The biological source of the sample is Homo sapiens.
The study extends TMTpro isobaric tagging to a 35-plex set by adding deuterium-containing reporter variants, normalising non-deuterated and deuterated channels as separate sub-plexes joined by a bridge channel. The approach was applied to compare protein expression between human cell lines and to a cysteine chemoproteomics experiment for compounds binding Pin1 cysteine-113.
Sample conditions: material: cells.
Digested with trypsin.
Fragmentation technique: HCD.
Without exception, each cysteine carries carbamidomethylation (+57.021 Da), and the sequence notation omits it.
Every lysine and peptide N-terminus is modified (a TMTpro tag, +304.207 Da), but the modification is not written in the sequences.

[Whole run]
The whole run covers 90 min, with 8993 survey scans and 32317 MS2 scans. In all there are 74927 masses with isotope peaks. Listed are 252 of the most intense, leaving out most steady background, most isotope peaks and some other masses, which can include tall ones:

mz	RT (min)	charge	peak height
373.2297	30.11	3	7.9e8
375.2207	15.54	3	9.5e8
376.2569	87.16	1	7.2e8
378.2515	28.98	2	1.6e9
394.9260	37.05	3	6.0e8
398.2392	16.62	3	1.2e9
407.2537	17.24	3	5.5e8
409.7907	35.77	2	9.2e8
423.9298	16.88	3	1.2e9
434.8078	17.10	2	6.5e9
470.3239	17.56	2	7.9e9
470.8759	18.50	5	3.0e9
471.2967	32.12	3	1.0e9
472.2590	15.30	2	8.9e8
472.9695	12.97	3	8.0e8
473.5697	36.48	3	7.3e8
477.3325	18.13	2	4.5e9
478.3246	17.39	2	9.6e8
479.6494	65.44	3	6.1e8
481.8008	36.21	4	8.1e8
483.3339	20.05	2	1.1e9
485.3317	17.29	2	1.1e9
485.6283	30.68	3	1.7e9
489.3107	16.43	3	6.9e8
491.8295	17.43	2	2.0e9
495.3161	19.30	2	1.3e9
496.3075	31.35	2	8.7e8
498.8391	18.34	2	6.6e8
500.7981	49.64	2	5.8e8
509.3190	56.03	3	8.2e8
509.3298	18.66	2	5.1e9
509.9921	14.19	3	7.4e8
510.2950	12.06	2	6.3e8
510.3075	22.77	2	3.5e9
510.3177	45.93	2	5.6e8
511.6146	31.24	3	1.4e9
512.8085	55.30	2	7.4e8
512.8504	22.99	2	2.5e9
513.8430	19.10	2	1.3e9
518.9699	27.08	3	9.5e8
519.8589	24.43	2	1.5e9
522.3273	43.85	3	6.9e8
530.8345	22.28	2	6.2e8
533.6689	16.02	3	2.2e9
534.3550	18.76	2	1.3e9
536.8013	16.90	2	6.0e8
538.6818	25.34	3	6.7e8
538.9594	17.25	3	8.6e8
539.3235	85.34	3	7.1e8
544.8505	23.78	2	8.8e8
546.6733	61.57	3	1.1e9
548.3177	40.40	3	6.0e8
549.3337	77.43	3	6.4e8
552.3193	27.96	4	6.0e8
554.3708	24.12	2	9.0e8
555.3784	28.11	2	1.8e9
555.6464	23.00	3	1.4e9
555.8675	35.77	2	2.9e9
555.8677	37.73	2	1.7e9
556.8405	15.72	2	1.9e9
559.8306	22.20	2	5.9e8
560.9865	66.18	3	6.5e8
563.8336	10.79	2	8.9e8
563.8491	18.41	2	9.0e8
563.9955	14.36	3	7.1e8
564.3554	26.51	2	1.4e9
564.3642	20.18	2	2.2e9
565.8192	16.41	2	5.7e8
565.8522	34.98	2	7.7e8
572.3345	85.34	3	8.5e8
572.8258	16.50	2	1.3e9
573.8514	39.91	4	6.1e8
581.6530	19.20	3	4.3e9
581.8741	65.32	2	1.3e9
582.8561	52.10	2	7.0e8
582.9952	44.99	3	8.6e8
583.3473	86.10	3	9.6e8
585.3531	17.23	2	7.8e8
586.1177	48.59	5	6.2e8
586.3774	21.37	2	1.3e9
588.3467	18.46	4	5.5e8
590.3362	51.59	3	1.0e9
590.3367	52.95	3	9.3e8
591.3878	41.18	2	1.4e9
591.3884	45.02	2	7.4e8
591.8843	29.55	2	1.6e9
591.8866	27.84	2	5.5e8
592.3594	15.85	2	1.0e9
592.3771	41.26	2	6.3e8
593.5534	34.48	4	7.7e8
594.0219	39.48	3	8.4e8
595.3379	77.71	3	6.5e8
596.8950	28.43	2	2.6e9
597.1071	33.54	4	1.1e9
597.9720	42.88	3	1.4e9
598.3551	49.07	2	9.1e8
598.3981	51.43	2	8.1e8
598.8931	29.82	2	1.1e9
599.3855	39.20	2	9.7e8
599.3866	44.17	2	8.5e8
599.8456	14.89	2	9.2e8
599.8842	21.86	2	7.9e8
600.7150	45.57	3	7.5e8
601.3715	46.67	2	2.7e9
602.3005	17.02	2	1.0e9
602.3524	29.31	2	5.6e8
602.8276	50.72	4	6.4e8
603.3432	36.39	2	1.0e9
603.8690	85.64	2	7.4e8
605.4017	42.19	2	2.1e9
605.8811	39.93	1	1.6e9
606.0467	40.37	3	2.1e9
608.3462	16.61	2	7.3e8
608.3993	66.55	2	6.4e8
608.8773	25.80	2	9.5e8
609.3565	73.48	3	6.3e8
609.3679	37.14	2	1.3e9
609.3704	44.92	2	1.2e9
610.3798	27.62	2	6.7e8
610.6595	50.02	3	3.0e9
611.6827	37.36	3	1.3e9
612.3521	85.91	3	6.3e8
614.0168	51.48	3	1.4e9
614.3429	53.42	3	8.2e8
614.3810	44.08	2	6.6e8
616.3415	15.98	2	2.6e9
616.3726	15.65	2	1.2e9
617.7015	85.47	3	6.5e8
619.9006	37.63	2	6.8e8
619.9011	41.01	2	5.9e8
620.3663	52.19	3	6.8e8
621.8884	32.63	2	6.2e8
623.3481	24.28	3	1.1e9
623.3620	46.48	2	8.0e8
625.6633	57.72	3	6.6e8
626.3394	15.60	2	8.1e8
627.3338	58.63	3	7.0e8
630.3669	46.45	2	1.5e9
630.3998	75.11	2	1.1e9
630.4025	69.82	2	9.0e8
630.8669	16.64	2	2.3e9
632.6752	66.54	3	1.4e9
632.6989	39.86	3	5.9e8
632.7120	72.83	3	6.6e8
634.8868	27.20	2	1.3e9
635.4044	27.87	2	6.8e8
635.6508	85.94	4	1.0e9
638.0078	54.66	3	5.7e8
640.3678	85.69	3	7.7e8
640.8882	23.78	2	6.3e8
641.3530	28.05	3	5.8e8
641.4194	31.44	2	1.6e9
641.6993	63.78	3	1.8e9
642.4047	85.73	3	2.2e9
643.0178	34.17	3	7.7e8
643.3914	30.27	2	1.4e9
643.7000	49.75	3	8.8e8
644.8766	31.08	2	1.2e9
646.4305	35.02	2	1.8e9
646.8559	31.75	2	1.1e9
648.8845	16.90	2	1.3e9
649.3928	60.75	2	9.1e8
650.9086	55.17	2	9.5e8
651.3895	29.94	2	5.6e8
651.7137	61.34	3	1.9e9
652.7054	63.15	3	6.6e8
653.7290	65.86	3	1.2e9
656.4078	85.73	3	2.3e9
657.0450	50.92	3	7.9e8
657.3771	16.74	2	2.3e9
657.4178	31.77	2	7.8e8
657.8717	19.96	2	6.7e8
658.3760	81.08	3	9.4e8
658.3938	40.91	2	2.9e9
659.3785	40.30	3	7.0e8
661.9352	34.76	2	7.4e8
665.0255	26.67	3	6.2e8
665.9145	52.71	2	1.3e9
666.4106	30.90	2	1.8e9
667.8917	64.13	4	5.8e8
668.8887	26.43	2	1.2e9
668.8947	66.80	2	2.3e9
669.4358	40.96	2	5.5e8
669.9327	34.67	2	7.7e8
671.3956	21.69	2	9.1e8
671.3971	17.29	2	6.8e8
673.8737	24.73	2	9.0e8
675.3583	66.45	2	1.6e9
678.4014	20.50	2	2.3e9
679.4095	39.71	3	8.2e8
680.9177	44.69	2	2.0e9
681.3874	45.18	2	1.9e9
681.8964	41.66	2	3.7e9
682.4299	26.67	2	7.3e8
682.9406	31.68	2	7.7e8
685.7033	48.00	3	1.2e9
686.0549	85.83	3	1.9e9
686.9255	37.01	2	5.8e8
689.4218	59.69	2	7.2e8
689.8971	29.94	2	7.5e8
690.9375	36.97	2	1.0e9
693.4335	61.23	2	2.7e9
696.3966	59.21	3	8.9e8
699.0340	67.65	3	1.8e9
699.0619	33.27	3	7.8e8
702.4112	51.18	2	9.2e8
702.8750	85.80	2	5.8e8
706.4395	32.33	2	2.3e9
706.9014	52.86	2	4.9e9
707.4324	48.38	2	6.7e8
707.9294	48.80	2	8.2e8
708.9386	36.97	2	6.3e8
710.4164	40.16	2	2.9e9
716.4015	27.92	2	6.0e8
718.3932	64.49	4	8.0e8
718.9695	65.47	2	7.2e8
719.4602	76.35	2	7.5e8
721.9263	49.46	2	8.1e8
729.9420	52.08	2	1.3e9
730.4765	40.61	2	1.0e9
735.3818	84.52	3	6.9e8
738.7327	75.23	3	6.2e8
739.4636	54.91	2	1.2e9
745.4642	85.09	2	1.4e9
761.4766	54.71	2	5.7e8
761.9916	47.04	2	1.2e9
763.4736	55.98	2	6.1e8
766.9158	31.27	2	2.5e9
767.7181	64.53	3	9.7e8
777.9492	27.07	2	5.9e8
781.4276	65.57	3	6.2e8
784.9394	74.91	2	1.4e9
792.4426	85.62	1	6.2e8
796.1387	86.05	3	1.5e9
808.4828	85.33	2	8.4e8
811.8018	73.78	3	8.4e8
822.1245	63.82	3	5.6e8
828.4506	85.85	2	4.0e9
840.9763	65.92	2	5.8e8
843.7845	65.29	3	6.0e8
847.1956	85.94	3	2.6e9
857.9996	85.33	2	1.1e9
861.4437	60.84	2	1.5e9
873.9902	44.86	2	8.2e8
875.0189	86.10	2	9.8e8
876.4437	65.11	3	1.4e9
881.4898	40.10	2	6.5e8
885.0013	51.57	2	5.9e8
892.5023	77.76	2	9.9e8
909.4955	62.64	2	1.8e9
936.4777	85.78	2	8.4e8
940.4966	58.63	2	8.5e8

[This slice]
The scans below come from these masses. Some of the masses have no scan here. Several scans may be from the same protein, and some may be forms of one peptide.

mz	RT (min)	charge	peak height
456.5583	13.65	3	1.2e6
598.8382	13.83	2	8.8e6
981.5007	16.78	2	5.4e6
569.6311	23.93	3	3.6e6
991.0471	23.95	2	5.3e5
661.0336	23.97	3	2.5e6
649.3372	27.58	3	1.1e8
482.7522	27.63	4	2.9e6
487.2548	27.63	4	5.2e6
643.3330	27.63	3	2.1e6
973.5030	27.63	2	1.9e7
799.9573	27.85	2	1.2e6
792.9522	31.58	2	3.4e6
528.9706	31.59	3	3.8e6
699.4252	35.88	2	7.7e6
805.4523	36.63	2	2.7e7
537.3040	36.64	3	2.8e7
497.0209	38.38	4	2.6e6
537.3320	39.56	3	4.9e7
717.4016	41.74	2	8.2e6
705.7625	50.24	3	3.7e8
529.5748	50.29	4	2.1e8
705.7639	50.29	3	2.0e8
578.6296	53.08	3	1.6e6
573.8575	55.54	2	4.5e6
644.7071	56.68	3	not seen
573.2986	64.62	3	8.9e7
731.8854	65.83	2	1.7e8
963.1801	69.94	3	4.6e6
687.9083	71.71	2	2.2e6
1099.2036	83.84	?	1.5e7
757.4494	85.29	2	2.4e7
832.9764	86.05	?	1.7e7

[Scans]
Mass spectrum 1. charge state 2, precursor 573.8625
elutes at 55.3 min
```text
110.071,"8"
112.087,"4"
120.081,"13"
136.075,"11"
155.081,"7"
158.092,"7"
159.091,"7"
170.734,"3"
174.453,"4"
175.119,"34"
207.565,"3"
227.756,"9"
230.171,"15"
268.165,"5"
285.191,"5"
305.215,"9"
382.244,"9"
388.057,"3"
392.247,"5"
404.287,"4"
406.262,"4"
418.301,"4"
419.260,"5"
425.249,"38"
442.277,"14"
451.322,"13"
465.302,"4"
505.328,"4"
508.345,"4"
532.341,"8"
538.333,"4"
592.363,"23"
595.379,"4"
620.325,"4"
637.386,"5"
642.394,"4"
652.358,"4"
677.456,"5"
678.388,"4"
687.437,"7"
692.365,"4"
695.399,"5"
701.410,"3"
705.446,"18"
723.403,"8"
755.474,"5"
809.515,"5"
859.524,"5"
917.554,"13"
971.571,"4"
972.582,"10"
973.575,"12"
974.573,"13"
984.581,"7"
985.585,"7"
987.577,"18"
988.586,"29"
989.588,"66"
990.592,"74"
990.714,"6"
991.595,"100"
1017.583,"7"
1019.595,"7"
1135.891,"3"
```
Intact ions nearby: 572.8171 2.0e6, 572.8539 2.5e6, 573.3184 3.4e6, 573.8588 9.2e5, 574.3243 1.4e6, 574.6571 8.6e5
Candidate: SLSLPGLR
Confidence: high
Other candidates: n/a
Source protein: Uncharacterized protein C16orf86 (C16orf86, Q6ZW13)
Fragment matches: 112.087 Imm-R-NH3; 158.092 y1-NH3+; 175.119 y1+; 268.165 internal LPG; 305.215 cleaved tag; 392.247 b1+; 425.249 y4-NH3+; 442.277 y4+; 505.328 b2+; 538.333 y5-NH3+; 592.363 b3+; 642.394 y6+; 677.456 a4+; 687.437 b4-H2O+; 705.446 b4+; 755.474 y7+; 859.524 b6+

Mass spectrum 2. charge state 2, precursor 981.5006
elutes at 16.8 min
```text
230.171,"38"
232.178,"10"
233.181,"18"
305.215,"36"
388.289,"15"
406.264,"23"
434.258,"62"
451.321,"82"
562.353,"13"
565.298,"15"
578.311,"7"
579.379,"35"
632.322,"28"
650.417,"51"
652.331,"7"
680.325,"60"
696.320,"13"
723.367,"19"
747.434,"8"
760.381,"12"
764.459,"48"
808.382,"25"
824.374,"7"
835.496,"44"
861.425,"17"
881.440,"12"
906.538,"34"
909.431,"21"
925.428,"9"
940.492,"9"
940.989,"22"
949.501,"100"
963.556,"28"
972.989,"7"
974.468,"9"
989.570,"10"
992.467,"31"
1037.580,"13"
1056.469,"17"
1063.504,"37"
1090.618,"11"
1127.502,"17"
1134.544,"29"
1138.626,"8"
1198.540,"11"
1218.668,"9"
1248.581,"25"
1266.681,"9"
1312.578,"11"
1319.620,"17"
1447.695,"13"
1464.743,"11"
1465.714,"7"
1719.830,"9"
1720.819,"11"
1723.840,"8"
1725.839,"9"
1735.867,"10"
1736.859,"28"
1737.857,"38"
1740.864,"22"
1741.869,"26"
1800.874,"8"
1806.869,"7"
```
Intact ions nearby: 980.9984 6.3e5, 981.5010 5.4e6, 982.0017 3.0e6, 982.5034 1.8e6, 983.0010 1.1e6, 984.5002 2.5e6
Candidate: EM[Oxidation]DQTMAANAQK
Confidence: moderate
Other candidates: EMDQTM[Oxidation]AANAQK, very low
The site of the modification is ambiguous.
Source protein: UMP-CMP kinase (CMPK1, P30085)
Fragment matches (best match): 305.215 cleaved tag; 406.264 a1+; 434.258 b1+; 451.321 y1+; 562.353 y2-NH3+; 579.379 y2+; 632.322 b3-CH4SO+; 650.417 y3+; 696.320 b3+; 747.434 y4-NH3+; 760.381 b4-CH4SO+; 764.459 y4+; 824.374 b4+; 835.496 y5+; 861.425 b5-CH4SO+; 906.538 y6+; 925.428 b5+; 949.501 precursor-CH4SO++; 972.989 precursor-NH3++; 992.467 b6-CH4SO+; 1037.580 y7+; 1056.469 b6+; 1063.504 b7-CH4SO+; 1127.502 b7+; 1134.544 b8-CH4SO+; 1138.626 y8+; 1198.540 b8+; 1248.581 b9-CH4SO+; 1266.681 y9+; 1312.578 b9+; 1319.620 b10-CH4SO+; 1464.743 y11-CH4SO+

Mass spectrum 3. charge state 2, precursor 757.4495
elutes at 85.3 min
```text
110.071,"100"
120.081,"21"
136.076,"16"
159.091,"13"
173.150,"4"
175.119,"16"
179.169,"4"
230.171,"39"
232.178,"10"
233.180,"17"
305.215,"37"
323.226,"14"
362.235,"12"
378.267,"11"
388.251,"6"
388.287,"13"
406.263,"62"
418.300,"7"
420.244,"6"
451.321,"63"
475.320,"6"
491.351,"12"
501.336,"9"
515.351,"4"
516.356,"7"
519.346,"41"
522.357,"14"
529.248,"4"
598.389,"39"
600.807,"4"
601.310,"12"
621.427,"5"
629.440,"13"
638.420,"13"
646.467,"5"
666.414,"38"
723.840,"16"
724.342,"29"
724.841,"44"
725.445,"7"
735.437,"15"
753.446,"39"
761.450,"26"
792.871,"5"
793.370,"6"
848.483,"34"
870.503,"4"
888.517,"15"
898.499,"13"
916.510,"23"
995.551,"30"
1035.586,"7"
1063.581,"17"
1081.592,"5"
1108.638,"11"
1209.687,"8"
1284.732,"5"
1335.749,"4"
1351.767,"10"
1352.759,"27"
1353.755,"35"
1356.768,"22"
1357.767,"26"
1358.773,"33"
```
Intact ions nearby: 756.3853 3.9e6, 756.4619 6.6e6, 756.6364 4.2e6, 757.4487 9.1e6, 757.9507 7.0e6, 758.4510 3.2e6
Candidate: TIFSYFK
Confidence: very high
Other candidates: n/a
Source protein: Probable ATP-dependent RNA helicase DDX41 (DDX41, Q9UJV9)
Fragment matches: 120.081 Imm-F; 136.076 Imm-Y; 305.215 cleaved tag; 378.267 a1+; 406.263 b1+; 451.321 y1+; 491.351 a2+; 501.336 b2-H2O+; 519.346 b2+; 598.389 y2+; 638.420 a3+; 666.414 b3+; 735.437 b4-H2O+; 753.446 b4+; 761.450 y3+; 848.483 y4+; 888.517 a5+; 898.499 b5-H2O+; 916.510 b5+; 995.551 y5+; 1035.586 a6+; 1063.581 b6+; 1108.638 y6+

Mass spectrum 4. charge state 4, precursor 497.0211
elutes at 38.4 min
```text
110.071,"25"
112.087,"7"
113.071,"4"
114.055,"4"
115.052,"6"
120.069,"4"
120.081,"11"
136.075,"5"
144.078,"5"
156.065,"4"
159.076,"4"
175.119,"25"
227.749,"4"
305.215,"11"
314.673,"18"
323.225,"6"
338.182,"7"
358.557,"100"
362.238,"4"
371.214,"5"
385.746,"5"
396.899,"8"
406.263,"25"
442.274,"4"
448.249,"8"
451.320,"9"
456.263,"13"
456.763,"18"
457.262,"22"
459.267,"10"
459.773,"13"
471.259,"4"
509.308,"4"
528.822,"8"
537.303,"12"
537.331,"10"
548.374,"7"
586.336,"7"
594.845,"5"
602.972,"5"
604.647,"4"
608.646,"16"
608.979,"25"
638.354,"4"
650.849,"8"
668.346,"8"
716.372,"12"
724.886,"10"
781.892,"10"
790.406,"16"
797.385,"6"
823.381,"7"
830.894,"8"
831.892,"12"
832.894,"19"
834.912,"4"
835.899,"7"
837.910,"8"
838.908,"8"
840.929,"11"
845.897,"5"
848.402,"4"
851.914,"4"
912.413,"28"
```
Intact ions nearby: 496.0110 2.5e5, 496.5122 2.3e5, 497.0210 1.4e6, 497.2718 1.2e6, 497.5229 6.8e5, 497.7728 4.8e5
Candidate: TMMEDFRKYR
Confidence: very high
Other candidates: n/a
Source protein: Eukaryotic translation initiation factor 3 subunit B (EIF3B, P55884)
Fragment matches: 112.087 Imm-R-NH3; 120.081 Imm-F; 136.075 Imm-Y; 175.119 y1+; 305.215 cleaved tag; 338.182 y2+; 358.557 y5+++; 385.746 y3++; 396.899 y6+++; 406.263 b1+; 509.308 a2+; 528.822 y5-NH3++; 537.303 b2+; 537.331 y5++; 586.336 y6-NH3++; 594.845 y6++; 650.849 y7-NH3++; 668.346 b3+; 716.372 y8-NH3++; 724.886 y8++; 781.892 y9-NH3++; 790.406 y9++; 797.385 b4+; 912.413 b5+

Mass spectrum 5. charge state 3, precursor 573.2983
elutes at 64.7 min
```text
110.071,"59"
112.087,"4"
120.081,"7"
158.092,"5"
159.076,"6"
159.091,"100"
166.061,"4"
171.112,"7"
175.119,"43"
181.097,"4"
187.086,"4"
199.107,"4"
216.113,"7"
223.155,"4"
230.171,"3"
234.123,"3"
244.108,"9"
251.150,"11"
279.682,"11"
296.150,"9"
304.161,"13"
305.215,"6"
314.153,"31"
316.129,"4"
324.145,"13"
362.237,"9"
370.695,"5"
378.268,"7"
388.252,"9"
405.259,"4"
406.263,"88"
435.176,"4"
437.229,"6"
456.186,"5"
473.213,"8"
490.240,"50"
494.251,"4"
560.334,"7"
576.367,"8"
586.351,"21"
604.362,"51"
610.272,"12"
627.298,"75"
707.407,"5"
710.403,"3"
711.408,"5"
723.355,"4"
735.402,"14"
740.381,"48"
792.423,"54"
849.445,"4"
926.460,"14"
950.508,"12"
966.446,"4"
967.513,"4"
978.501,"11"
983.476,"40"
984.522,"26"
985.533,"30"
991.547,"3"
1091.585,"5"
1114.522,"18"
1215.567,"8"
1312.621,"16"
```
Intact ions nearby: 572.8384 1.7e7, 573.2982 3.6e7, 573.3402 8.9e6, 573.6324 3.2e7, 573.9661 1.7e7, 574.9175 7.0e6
Candidate: TPTMGWLHWER
Confidence: very high
Other candidates: n/a
Source protein: Alpha-galactosidase A (GLA, P06280)
Fragment matches: 110.071 Imm-H; 112.087 Imm-R-NH3; 158.092 y1-NH3+; 159.091 Imm-W; 171.112 internal PT-CO; 175.119 y1+; 181.097 internal PT-H2O; 199.107 internal PT; 216.113 internal GW-CO; 223.155 internal LH-CO; 244.108 internal GW; 251.150 internal LH; 296.150 internal HW-CO; 304.161 y2+; 305.215 cleaved tag; 314.153 y4++; 316.129 internal WE; 324.145 internal HW; 370.695 y5++; 378.268 a1+; 406.263 b1+; 437.229 internal WLH; 473.213 y3-NH3+; 490.240 y3+; 494.251 internal GWLH; 576.367 a3+; 586.351 b3-H2O+; 604.362 b3+; 610.272 y4-NH3+; 627.298 y4+; 707.407 a4+; 723.355 y5-NH3+; 735.402 b4+; 740.381 y5+; 792.423 b5+; 926.460 y6+; 950.508 a6+; 978.501 b6+; 983.476 y7+; 1091.585 b7+; 1114.522 y8+; 1215.567 y9+; 1312.621 y10+

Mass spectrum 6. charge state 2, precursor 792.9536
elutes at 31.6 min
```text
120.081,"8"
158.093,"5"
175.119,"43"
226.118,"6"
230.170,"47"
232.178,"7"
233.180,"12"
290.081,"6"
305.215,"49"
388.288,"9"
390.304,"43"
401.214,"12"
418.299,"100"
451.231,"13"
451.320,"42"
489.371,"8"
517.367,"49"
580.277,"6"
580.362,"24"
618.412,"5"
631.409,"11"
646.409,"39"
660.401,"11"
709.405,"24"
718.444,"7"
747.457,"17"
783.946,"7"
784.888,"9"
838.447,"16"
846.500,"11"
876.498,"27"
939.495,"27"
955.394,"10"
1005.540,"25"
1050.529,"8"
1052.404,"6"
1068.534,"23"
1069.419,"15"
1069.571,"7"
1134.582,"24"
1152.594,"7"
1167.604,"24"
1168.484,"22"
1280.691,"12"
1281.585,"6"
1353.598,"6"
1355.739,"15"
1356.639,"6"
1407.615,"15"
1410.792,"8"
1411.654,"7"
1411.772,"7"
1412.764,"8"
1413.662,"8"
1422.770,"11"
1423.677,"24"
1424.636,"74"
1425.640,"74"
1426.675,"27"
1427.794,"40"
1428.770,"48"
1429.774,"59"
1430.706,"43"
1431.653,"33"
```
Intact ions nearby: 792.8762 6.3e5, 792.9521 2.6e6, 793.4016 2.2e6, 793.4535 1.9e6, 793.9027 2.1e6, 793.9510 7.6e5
Candidate: LVETEEEK
Confidence: very high
Other candidates: n/a
Source protein: Rab GTPase-activating protein 1-like, isoform 10 (RABGAP1L, B7ZAP0)
Fragment matches: 305.215 cleaved tag; 390.304 a1+; 418.299 b1+; 451.320 y1+; 489.371 a2+; 517.367 b2+; 580.362 y2+; 618.412 a3+; 646.409 b3+; 709.405 y3+; 747.457 b4+; 783.946 precursor-H2O++; 838.447 y4+; 876.498 b5+; 939.495 y5+; 1005.540 b6+; 1050.529 y6-H2O+; 1068.534 y6+; 1134.582 b7+; 1167.604 y7+

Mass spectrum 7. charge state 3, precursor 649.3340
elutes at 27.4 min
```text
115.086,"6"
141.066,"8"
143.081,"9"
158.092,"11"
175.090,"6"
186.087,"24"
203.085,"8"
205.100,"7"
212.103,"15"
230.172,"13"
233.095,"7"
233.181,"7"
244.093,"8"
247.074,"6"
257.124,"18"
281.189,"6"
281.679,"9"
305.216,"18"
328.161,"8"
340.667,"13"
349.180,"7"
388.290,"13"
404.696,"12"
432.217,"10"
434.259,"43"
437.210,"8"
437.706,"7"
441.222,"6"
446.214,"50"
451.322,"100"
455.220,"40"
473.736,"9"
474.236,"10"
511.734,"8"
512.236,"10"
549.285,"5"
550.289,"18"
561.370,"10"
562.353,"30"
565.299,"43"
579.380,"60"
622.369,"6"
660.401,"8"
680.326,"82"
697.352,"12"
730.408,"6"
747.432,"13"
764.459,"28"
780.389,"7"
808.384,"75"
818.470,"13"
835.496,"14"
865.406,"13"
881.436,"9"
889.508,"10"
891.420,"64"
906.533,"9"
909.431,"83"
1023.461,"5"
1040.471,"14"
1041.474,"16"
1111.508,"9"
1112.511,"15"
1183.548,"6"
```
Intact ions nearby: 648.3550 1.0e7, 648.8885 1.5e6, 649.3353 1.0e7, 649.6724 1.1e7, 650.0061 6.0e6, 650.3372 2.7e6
Candidate: EMDQTMAANAQK
Confidence: high
Other candidates: n/a
Source protein: UMP-CMP kinase (CMPK1, P30085)
Fragment matches: 115.086 internal AA-CO; 143.081 internal AA; 158.092 internal AN-CO; 175.090 internal MA-CO; 186.087 internal AN; 203.085 internal MA; 205.100 internal TM-CO; 233.095 internal TM; 244.093 internal DQ; 247.074 internal MD; 257.124 internal AAN; 281.679 y2-NH3++; 305.216 cleaved tag; 328.161 internal AANA; 434.259 b1+; 451.322 y1+; 561.370 y2-H2O+; 562.353 y2-NH3+; 565.299 b2+; 579.380 y2+; 680.326 b3+; 747.432 y4-NH3+; 764.459 y4+; 780.389 a4+; 808.384 b4+; 818.470 y5-NH3+; 835.496 y5+; 881.436 a5+; 889.508 y6-NH3+; 891.420 b5-H2O+; 906.533 y6+; 909.431 b5+; 1040.471 b6+; 1041.474 b6+ M+1; 1111.508 b7+

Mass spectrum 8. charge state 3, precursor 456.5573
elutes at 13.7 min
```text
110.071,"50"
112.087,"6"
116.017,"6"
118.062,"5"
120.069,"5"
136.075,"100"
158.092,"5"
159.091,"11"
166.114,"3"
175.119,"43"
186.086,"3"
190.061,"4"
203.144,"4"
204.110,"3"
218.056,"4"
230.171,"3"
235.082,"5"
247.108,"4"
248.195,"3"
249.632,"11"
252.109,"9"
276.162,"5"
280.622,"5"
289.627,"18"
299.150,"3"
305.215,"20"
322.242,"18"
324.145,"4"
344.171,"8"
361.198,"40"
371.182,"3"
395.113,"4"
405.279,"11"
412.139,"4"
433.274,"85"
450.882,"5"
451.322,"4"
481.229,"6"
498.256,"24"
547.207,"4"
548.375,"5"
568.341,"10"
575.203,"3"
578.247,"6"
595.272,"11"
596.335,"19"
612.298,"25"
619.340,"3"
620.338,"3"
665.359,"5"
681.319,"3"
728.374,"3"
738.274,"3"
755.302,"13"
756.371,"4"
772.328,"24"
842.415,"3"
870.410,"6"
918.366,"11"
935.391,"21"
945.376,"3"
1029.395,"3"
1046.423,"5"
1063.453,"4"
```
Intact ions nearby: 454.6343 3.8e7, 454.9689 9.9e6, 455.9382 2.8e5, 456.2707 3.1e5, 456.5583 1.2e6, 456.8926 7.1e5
Candidate: QYCNHWR
Confidence: very high
Other candidates: n/a
Source protein: Alpha-galactosidase A (GLA, P06280)
Fragment matches: 110.071 Imm-H; 112.087 Imm-R-NH3; 136.075 Imm-Y; 158.092 y1-NH3+; 159.091 Imm-W; 175.119 y1+; 249.632 y3++; 252.109 internal NH; 305.215 cleaved tag; 324.145 internal HW; 344.171 y2-NH3+; 361.198 y2+; 405.279 a1+; 412.139 internal CNH; 433.274 b1+; 450.882 precursor-NH3+++; 481.229 y3-NH3+; 498.256 y3+; 568.341 a2+; 575.203 internal YCNH; 595.272 y4-NH3+; 596.335 b2+; 612.298 y4+; 728.374 a3+; 755.302 y5-NH3+; 756.371 b3+; 772.328 y5+; 842.415 a4+; 870.410 b4+; 918.366 y6-NH3+; 935.391 y6+

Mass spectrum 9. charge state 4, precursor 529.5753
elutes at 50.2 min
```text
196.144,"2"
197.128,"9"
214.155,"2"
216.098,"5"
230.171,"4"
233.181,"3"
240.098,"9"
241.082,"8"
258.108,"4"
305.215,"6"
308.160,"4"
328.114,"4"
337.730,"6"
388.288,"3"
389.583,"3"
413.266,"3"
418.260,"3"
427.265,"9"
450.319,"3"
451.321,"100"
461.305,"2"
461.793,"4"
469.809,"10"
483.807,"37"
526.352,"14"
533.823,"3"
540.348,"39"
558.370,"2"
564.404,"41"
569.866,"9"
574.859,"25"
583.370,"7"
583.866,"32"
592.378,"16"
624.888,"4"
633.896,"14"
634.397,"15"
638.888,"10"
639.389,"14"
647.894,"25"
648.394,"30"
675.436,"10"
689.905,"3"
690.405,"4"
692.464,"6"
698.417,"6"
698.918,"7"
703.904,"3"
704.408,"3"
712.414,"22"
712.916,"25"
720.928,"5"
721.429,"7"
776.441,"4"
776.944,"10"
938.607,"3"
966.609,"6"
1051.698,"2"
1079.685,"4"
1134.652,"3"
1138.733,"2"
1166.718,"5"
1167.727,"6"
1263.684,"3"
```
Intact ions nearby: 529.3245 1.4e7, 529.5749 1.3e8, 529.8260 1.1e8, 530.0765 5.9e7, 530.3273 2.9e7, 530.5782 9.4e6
Candidate: PRPPTLLSQEQIK
Confidence: very high
Other candidates: n/a
Source protein: Eukaryotic translation initiation factor 3 subunit B (EIF3B, P55884)
Fragment matches: 216.098 internal SQ; 240.098 internal QE-H2O; 258.108 internal QE; 305.215 cleaved tag; 418.260 b5-H2O++; 427.265 b5++; 451.321 y1+; 483.807 b6++; 540.348 b7++; 558.370 b2+; 564.404 y2+; 574.859 b8-H2O++; 583.866 b8++; 638.888 b9-H2O++; 639.389 b9-H2O++ M+1; 647.894 b9++; 648.394 b9++ M+1; 675.436 y3-NH3+; 692.464 y3+; 703.904 b10-NH3++; 704.408 b10-NH3++ M+1; 712.414 b10++; 712.916 b10++ M+1; 776.441 b11++; 938.607 a6+; 966.609 b6+; 1051.698 a7+; 1079.685 b7+; 1138.733 a8+; 1166.718 b8+; 1167.727 b8+ M+1

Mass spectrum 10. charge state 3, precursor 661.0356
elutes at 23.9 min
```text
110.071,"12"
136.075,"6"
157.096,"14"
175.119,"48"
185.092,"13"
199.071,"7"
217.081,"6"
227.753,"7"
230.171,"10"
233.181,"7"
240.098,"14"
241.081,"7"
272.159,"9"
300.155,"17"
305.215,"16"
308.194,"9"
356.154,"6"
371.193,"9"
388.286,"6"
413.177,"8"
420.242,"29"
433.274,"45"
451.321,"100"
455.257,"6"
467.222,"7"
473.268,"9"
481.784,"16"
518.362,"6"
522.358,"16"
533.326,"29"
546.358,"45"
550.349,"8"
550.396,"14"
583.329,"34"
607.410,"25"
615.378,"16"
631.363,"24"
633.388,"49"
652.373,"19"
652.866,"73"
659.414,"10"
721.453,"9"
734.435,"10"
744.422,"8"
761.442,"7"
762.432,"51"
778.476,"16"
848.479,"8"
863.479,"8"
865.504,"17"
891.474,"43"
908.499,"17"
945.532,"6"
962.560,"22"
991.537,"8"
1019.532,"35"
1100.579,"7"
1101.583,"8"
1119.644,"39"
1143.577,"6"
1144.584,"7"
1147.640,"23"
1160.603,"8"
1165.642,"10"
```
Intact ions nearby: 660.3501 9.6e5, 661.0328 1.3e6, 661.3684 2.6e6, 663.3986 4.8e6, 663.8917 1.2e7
Candidate: QLSEEQPSGNGVK
Confidence: very high
Other candidates: n/a
Source protein: mRNA (2'-O-methyladenosine-N(6)-)-methyltransferase (PCIF1, Q9H4Z3)
Fragment matches: 157.096 internal GV; 185.092 internal PS; 199.071 internal SE-H2O; 217.081 internal SE; 305.215 cleaved tag; 356.154 internal PSGN; 413.177 internal PSGNG; 433.274 b1+; 451.321 y1+; 473.268 y7-NH3++; 481.784 y7++; 518.362 a2+; 546.358 b2+; 607.410 y3+; 615.378 b3-H2O+; 633.388 b3+; 721.453 y4+; 734.435 a4+; 744.422 b4-H2O+; 761.442 y5-NH3+; 762.432 b4+; 778.476 y5+; 848.479 y6-NH3+; 863.479 a5+; 865.504 y6+; 891.474 b5+; 945.532 y7-NH3+; 962.560 y7+; 991.537 a6+; 1019.532 b6+

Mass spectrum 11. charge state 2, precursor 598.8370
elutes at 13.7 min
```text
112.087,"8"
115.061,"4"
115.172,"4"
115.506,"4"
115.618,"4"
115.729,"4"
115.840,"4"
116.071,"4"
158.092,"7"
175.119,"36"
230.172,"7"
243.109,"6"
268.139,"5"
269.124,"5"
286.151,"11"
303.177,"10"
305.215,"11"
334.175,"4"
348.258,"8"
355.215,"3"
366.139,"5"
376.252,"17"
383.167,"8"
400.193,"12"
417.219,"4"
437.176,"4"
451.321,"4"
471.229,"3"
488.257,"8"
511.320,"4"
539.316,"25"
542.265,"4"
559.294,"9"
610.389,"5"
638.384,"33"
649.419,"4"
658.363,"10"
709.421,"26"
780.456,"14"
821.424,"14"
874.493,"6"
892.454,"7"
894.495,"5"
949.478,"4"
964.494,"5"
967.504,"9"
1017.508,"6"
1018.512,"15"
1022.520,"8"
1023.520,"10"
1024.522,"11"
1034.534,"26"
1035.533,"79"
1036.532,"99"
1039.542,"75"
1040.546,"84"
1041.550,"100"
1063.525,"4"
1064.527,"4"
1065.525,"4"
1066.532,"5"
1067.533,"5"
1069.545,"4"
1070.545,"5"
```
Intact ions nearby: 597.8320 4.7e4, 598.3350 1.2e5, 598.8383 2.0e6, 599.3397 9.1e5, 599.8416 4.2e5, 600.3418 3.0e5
Candidate: AYVAANQR
Confidence: very high
Other candidates: n/a
Source protein: UPF0449 protein C19orf25 (C19orf25, Q9UFG5)
Fragment matches: 112.087 Imm-R-NH3; 158.092 y1-NH3+; 175.119 y1+; 286.151 y2-NH3+; 303.177 y2+; 305.215 cleaved tag; 334.175 internal YVA; 348.258 a1+; 376.252 b1+; 400.193 y3-NH3+; 417.219 y3+; 471.229 y4-NH3+; 488.257 y4+; 511.320 a2+; 539.316 b2+; 542.265 y5-NH3+; 559.294 y5+; 610.389 a3+; 638.384 b3+; 658.363 y6+; 709.421 b4+; 780.456 b5+; 821.424 y7+; 894.495 b6+

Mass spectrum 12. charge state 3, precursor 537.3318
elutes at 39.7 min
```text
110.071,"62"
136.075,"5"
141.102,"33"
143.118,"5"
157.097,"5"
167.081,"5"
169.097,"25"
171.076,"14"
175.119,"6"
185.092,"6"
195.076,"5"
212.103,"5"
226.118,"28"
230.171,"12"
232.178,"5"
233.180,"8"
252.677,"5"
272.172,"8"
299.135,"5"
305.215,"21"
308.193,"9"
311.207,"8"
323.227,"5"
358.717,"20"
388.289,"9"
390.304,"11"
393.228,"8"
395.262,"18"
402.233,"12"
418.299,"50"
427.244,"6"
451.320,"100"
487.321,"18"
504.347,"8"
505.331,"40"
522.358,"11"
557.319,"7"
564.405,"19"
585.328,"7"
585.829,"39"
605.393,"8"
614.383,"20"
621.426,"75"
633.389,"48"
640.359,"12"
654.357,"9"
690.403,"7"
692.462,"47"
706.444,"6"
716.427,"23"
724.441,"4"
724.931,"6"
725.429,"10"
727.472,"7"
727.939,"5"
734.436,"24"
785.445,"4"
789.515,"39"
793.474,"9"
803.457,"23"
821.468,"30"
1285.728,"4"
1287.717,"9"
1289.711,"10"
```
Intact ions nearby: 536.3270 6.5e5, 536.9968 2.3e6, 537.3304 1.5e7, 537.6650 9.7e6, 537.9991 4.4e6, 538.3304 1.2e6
Candidate: LSQTSPAGLK
Confidence: very high
Other candidates: n/a
Source protein: Integrator complex subunit 5 (INTS5, Q6P9B9)
Fragment matches: 141.102 internal PA-CO; 157.097 internal SP-CO; 167.081 internal SP-H2O; 169.097 internal PA; 185.092 internal SP; 226.118 internal PAG; 305.215 cleaved tag; 390.304 a1+; 395.262 y5++; 418.299 b1+; 451.320 y1+; 487.321 b2-H2O+; 505.331 b2+; 564.405 y2+; 605.393 a3+; 621.426 y3+; 633.389 b3+; 692.462 y4+; 706.444 a4+; 716.427 b4-H2O+; 734.436 b4+; 789.515 y5+; 793.474 a5+; 803.457 b5-H2O+; 821.468 b5+

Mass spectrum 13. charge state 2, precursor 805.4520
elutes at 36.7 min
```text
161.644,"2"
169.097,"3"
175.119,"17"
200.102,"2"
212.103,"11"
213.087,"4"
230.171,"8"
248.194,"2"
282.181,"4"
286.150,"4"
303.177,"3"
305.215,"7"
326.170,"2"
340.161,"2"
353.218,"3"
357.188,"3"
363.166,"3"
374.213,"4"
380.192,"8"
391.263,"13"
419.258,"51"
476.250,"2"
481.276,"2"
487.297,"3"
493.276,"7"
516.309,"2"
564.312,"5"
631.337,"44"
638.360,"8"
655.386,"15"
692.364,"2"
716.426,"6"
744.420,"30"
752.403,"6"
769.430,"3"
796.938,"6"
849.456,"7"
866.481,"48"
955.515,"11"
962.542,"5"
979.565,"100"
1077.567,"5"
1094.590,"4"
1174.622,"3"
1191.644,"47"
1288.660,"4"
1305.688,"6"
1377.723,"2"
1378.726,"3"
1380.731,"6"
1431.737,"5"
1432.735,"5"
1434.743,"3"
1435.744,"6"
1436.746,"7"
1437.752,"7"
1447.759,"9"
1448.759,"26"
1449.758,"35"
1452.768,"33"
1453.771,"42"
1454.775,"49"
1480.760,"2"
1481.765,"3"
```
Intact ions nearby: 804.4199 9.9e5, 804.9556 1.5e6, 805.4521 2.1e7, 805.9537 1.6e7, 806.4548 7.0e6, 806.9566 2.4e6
Candidate: NPDIPNPALAQR
Confidence: very high
Other candidates: n/a
Source protein: SWI/SNF-related matrix-associated actin-dependent regulator of chromatin subfamily A member 1 (SMARCA1, P28370)
Fragment matches: 169.097 internal PA; 175.119 y1+; 200.102 internal AQ; 212.103 internal PN; 213.087 internal PD; 282.181 internal PAL; 286.150 y2-NH3+; 303.177 y2+; 305.215 cleaved tag; 326.170 internal PDI; 353.218 internal PALA; 357.188 y3-NH3+; 374.213 y3+; 380.192 internal PNPA; 391.263 a1+; 419.258 b1+; 481.276 internal PALAQ; 487.297 y4+; 493.276 internal PNPAL; 516.309 b2+; 564.312 internal PNPALA; 631.337 b3+; 638.360 y6-NH3+; 655.386 y6+; 716.426 a4+; 744.420 b4+; 752.403 y7-NH3+; 769.430 y7+; 796.938 precursor-NH3++; 849.456 y8-NH3+; 866.481 y8+; 955.515 b6+; 962.542 y9-NH3+; 979.565 y9+; 1077.567 y10-NH3+; 1094.590 y10+; 1174.622 y11-NH3+; 1191.644 y11+

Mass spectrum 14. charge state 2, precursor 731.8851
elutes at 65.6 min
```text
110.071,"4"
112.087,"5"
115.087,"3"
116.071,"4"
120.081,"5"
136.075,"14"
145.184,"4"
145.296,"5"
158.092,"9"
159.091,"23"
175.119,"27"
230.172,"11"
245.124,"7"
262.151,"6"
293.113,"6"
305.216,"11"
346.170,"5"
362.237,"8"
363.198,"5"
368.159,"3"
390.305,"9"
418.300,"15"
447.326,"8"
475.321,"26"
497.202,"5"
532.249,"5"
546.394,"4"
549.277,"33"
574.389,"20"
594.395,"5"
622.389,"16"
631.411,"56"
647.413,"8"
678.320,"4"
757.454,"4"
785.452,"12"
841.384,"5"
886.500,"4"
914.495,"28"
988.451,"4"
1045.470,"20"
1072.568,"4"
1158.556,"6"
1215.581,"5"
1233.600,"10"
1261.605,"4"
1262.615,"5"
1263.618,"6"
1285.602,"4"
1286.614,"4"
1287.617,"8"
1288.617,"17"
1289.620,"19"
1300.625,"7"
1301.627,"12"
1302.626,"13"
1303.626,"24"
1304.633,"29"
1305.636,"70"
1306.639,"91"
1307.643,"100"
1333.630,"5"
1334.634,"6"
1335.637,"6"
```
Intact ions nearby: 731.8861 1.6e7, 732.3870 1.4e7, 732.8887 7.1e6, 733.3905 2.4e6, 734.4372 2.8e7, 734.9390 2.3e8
Candidate: LGFYEWTSR
Confidence: very high
Other candidates: n/a
Source protein: Alpha-galactosidase A (GLA, P06280)
Fragment matches: 112.087 Imm-R-NH3; 120.081 Imm-F; 136.075 Imm-Y; 158.092 y1-NH3+; 159.091 Imm-W; 175.119 y1+; 245.124 y2-NH3+; 262.151 y2+; 305.216 cleaved tag; 346.170 y3-NH3+; 363.198 y3+; 368.159 internal GFY; 390.305 a1+; 418.300 b1+; 447.326 a2+; 475.321 b2+; 497.202 internal GFYE; 532.249 y4-NH3+; 549.277 y4+; 594.395 a3+; 622.389 b3+; 678.320 y5+; 757.454 a4+; 785.452 b4+; 841.384 y6+; 886.500 a5+; 914.495 b5+; 988.451 y7+; 1045.470 y8+

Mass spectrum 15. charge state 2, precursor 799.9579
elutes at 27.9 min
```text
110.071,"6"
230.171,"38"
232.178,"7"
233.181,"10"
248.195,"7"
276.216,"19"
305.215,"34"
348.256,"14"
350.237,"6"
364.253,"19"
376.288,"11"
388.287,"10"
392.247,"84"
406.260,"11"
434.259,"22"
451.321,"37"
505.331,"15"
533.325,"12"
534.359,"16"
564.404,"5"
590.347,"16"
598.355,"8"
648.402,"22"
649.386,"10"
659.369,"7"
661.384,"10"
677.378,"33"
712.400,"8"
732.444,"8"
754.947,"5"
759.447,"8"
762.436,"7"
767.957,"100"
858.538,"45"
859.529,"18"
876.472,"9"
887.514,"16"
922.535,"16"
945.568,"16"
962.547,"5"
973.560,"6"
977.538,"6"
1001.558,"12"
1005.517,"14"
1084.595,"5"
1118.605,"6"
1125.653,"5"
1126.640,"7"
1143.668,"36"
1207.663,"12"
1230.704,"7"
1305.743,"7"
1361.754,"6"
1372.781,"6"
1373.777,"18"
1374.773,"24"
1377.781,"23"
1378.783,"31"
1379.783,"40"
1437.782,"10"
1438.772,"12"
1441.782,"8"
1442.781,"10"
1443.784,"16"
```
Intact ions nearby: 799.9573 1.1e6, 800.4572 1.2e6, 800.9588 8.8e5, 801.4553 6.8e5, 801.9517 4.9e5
Candidate: SPTSPLNM[Oxidation]K
Confidence: very high
Other candidates: n/a
Source protein: SWI/SNF-related matrix-associated actin-dependent regulator of chromatin subfamily A member 1 (SMARCA1, P28370)
Fragment matches: 305.215 cleaved tag; 364.253 a1+; 392.247 b1+; 451.321 y1+; 534.359 y2-CH4SO+; 590.347 b3+; 598.355 y2+; 648.402 y3-CH4SO+; 649.386 a4+; 659.369 b4-H2O+; 677.378 b4+; 712.400 y3+; 767.957 precursor-CH4SO++; 858.538 y5-CH4SO+; 887.514 b6+; 922.535 y5+; 945.568 y6-CH4SO+; 973.560 a7+; 1001.558 b7+; 1084.595 b8-CH4SO+; 1143.668 y8-CH4SO+; 1207.663 y8+

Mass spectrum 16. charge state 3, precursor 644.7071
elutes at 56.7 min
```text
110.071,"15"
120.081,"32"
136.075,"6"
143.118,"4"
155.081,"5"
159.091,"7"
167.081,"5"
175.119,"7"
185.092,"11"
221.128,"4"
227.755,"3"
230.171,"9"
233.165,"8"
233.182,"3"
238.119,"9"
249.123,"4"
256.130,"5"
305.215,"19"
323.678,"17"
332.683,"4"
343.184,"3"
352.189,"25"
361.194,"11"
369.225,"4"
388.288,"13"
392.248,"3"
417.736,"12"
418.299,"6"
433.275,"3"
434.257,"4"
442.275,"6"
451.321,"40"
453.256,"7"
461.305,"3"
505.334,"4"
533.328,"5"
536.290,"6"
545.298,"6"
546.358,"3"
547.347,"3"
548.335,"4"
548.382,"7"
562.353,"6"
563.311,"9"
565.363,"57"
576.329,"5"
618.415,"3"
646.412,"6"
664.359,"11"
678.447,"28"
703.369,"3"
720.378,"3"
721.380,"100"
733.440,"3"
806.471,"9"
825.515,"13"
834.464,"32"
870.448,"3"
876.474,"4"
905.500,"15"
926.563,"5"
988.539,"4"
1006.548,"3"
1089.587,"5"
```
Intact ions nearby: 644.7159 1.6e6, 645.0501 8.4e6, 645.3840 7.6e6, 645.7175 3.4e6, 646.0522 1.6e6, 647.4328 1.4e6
Candidate: SGNTGIATTFINK
Confidence: very high
Other candidates: n/a
Source protein: Probable ATP-dependent RNA helicase DDX41 (DDX41, Q9UJV9)
Fragment matches: 120.081 Imm-F; 221.128 internal TF-CO; 249.123 internal TF; 305.215 cleaved tag; 392.248 b1+; 451.321 y1+; 545.298 b3-H2O+; 548.335 y2-NH3+; 563.311 b3+; 565.363 y2+; 664.359 b4+; 678.447 y3+; 703.369 b5-H2O+; 721.380 b5+; 806.471 a6+; 825.515 y4+; 834.464 b6+; 905.500 b7+; 926.563 y5+; 988.539 b8-H2O+; 1006.548 b8+; 1089.587 b9-H2O+

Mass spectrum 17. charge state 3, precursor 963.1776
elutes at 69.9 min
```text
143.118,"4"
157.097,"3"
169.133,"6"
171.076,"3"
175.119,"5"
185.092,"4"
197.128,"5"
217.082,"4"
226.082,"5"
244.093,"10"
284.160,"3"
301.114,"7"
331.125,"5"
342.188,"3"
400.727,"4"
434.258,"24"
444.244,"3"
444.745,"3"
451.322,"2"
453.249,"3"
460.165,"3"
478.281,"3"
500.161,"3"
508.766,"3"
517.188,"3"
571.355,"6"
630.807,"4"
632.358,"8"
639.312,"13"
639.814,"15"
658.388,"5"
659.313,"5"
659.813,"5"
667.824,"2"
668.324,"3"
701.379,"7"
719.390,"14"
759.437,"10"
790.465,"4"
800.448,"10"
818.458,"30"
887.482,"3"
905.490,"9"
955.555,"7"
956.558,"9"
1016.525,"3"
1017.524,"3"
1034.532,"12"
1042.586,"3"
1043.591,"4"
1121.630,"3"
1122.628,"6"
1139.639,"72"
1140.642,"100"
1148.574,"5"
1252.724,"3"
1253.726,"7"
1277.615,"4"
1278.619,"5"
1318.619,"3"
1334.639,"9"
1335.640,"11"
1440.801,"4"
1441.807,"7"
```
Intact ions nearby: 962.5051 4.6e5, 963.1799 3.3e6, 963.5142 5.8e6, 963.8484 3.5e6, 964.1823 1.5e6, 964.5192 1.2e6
Candidate: EPTSVSENEGISTIPSPVTSPVLSR
Confidence: very high
Other candidates: n/a
Source protein: Phospholipase DDHD1 (DDHD1, Q8NEL9)
Fragment matches: 157.097 internal PS-CO; 169.133 internal PV-CO; 175.119 y1+; 185.092 internal PS; 197.128 internal PV; 217.082 internal SE; 226.082 internal EN-H2O; 244.093 internal EN; 284.160 internal SPV; 301.114 internal NEG; 331.125 internal SEN; 434.258 b1+; 460.165 internal SENE; 478.281 y9++; 571.355 y5+; 632.358 b3+; 658.388 y6+; 701.379 b4-H2O+; 719.390 b4+; 759.437 y7+; 790.465 a5+; 800.448 b5-H2O+; 818.458 b5+; 887.482 b6-H2O+; 905.490 b6+; 955.555 y9+; 956.558 y9+ M+1; 1016.525 b7-H2O+; 1017.524 b7-H2O+ M+1; 1034.532 b7+; 1042.586 y10+; 1043.591 y10+ M+1; 1121.630 y11-H2O+; 1139.639 y11+; 1140.642 y11+ M+1; 1148.574 b8+; 1252.724 y12+; 1277.615 b9+; 1278.619 b9+ M+1; 1334.639 b10+; 1335.640 b10+ M+1; 1440.801 y14+

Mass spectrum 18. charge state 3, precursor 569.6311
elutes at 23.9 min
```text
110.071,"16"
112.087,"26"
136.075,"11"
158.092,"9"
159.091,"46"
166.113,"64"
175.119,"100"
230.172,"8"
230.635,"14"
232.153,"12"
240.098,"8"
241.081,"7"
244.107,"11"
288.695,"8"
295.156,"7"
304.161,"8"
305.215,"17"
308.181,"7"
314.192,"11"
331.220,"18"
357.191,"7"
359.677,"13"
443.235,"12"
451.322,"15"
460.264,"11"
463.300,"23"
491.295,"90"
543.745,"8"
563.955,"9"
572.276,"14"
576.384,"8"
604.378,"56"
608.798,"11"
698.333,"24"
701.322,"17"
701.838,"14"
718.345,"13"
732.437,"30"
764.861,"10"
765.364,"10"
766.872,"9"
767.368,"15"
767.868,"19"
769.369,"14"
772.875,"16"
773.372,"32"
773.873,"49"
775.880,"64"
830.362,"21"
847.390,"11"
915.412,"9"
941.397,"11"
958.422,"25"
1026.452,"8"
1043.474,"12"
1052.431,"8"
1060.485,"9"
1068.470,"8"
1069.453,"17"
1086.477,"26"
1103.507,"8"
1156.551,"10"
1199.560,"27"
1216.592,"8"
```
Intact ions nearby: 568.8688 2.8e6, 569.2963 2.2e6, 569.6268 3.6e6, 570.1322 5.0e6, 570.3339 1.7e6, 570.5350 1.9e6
Candidate: WLQQEEEERR
Confidence: very high
Other candidates: n/a
Source protein: Inner centromere protein (INCENP, Q9NQS7)
Fragment matches: 112.087 Imm-R-NH3; 158.092 y1-NH3+; 159.091 Imm-W; 166.113 y2++; 175.119 y1+; 230.635 y3++; 295.156 y4++; 305.215 cleaved tag; 314.192 y2-NH3+; 331.220 y2+; 359.677 y5++; 443.235 y3-NH3+; 460.264 y3+; 463.300 a1+; 491.295 b1+; 543.745 y8-NH3++; 563.955 precursor-NH3+++; 572.276 y4-NH3+; 576.384 a2+; 604.378 b2+; 608.798 y9++; 701.322 y5-NH3+; 718.345 y5+; 732.437 b3+; 830.362 y6-NH3+; 847.390 y6+; 958.422 y7-NH3+; 1086.477 y8-NH3+; 1103.507 y8+; 1199.560 y9-NH3+; 1216.592 y9+

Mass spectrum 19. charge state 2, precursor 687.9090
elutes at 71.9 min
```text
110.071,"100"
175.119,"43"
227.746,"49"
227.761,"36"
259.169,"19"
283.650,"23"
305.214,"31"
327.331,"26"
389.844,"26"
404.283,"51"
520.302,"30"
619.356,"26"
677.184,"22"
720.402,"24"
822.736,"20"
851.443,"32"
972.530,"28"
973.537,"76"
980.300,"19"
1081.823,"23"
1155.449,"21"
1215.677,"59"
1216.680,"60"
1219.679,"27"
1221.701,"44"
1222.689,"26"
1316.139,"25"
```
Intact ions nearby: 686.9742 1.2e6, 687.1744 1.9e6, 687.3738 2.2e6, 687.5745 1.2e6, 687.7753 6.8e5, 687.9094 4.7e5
Candidate: unassigned

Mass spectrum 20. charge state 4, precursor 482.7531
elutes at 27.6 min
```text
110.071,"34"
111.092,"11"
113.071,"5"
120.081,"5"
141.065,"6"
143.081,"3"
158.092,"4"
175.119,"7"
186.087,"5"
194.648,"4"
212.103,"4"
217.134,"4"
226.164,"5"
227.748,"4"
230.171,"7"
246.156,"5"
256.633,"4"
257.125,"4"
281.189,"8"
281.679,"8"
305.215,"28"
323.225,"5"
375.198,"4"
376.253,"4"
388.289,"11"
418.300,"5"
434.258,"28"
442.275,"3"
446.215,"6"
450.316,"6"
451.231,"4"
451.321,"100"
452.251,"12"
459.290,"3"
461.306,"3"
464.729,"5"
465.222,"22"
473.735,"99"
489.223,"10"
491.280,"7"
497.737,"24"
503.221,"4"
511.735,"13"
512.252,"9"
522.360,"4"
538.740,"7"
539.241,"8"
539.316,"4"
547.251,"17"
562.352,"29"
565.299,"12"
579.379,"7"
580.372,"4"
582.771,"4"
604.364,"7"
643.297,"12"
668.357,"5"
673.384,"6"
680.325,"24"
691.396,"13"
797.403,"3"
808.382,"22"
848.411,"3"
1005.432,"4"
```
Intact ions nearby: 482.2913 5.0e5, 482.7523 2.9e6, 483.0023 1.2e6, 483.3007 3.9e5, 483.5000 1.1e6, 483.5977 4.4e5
Against scan 7, the neutral mass is about 18.00 Da lighter. Recurring here: that scan's b1+, b2+, b3+, b4+, y1+ and y2+.
Candidate: EMDQT[Dehydrated]MAANAQK
Confidence: high
Other candidates: n/a
Source protein: UMP-CMP kinase (CMPK1, P30085)
Fragment matches: 226.164 y1++; 257.125 internal AAN; 281.679 y2-NH3++; 305.215 cleaved tag; 434.258 b1+; 451.321 y1+; 562.352 y2-NH3+; 565.299 b2+; 579.379 y2+; 680.325 b3+; 808.382 b4+; 1005.432 b6-NH3+

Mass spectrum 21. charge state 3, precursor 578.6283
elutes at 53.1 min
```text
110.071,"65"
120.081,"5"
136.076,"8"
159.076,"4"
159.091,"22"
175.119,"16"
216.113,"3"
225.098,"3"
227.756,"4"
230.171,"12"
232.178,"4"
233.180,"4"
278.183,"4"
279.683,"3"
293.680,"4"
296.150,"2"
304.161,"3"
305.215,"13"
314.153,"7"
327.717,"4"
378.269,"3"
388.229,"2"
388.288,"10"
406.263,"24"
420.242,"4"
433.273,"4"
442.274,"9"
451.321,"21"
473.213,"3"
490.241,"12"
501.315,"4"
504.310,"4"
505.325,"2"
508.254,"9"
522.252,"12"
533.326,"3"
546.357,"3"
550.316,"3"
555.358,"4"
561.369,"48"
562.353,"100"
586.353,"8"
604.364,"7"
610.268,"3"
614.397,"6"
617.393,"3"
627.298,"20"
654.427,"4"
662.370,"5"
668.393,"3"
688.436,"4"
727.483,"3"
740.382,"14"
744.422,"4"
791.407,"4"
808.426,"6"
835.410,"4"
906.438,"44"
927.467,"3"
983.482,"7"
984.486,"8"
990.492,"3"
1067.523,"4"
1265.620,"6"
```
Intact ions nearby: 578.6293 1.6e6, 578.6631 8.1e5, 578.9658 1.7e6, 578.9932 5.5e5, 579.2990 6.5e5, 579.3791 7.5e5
Relative to scan 5, the neutral mass is about 15.99 Da heavier. Recurring here: that scan's b3+, y1+, y2+, y3+, y4+, y4++, y5+ and y7+. Shifted by that mass: that scan's b5+ to 808.426.
Candidate: TPTM[Oxidation]GWLHWER
Confidence: very high
Other candidates: n/a
Source protein: Alpha-galactosidase A (GLA, P06280)
Fragment matches: 110.071 Imm-H; 159.091 Imm-W; 175.119 y1+; 304.161 y2+; 305.215 cleaved tag; 314.153 y4++; 378.269 a1+; 406.263 b1+; 473.213 y3-NH3+; 490.241 y3+; 586.353 b3-H2O+; 604.364 b3+; 610.268 y4-NH3+; 627.298 y4+; 740.382 y5+; 744.422 b5-CH4SO+; 808.426 b5+; 983.482 y7+; 984.486 y7+ M+1
Likely also present: QATDDATLLIVNR (3+, m/z 578.66): 388.229 y3+; 501.315 y4+; 504.310 b2+; 614.397 y5+; 727.483 y6+; 835.410 b5+

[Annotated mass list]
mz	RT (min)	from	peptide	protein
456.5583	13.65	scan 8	QYCNHWR	GLA
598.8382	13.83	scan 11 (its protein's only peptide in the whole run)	AYVAANQR	C19orf25 (rests on one peptide)
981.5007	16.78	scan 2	EM[Oxidation]DQTMAANAQK (site uncertain)	CMPK1
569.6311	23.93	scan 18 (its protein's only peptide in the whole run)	WLQQEEEERR	INCENP (rests on one peptide)
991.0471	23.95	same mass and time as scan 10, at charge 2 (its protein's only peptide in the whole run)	QLSEEQPSGNGVK	PCIF1 (rests on one peptide)
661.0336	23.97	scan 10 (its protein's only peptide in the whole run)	QLSEEQPSGNGVK	PCIF1 (rests on one peptide)
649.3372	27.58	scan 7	EMDQTMAANAQK	CMPK1
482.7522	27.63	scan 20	EMDQT[Dehydrated]MAANAQK	CMPK1
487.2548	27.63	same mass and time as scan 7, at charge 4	EMDQTMAANAQK	CMPK1
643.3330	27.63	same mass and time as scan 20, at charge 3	EMDQT[Dehydrated]MAANAQK	CMPK1
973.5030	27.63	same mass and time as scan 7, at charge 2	EMDQTMAANAQK	CMPK1
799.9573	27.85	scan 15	SPTSPLNM[Oxidation]K	SMARCA1
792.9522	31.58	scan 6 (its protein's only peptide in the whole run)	LVETEEEK	RABGAP1L (rests on one peptide)
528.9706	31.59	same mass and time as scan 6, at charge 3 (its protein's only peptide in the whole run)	LVETEEEK	RABGAP1L (rests on one peptide)
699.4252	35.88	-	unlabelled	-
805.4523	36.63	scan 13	NPDIPNPALAQR	SMARCA1
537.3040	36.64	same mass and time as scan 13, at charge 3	NPDIPNPALAQR	SMARCA1
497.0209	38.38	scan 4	TMMEDFRKYR	EIF3B
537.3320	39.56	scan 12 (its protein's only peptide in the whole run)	LSQTSPAGLK	INTS5 (rests on one peptide)
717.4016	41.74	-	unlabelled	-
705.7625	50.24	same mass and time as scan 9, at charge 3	PRPPTLLSQEQIK	EIF3B
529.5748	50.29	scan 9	PRPPTLLSQEQIK	EIF3B
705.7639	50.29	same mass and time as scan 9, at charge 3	PRPPTLLSQEQIK	EIF3B
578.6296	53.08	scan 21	TPTM[Oxidation]GWLHWER	GLA
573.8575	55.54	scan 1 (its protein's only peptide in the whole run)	SLSLPGLR	C16orf86 (rests on one peptide)
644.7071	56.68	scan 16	SGNTGIATTFINK	DDX41
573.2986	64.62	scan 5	TPTMGWLHWER	GLA
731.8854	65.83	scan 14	LGFYEWTSR	GLA
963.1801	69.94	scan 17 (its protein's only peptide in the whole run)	EPTSVSENEGISTIPSPVTSPVLSR	DDHD1 (rests on one peptide)
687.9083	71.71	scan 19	unlabelled	-
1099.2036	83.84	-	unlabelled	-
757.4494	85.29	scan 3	TIFSYFK	DDX41
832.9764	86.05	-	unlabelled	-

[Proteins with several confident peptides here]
- Scans 3 and 16: 2 peptides of Probable ATP-dependent RNA helicase DDX41 (DDX41, Q9UJV9). These scans cover residues 360-366 and 526-538 of its 622 residues.
- Scans 4 and 9: 2 peptides of Eukaryotic translation initiation factor 3 subunit B (EIF3B, P55884). These scans cover residues 706-718 and 752-761 of its 814 residues.
- Scans 5, 8, 14 and 21: 3 peptides of Alpha-galactosidase A (GLA, P06280). These scans cover residues 39-49, 221-227 and 394-402 of its 429 residues.
- Scans 13 and 15: 2 peptides of SWI/SNF-related matrix-associated actin-dependent regulator of chromatin subfamily A member 1 (SMARCA1, P28370). These scans cover residues 116-124 and 806-817 of its 1042 residues.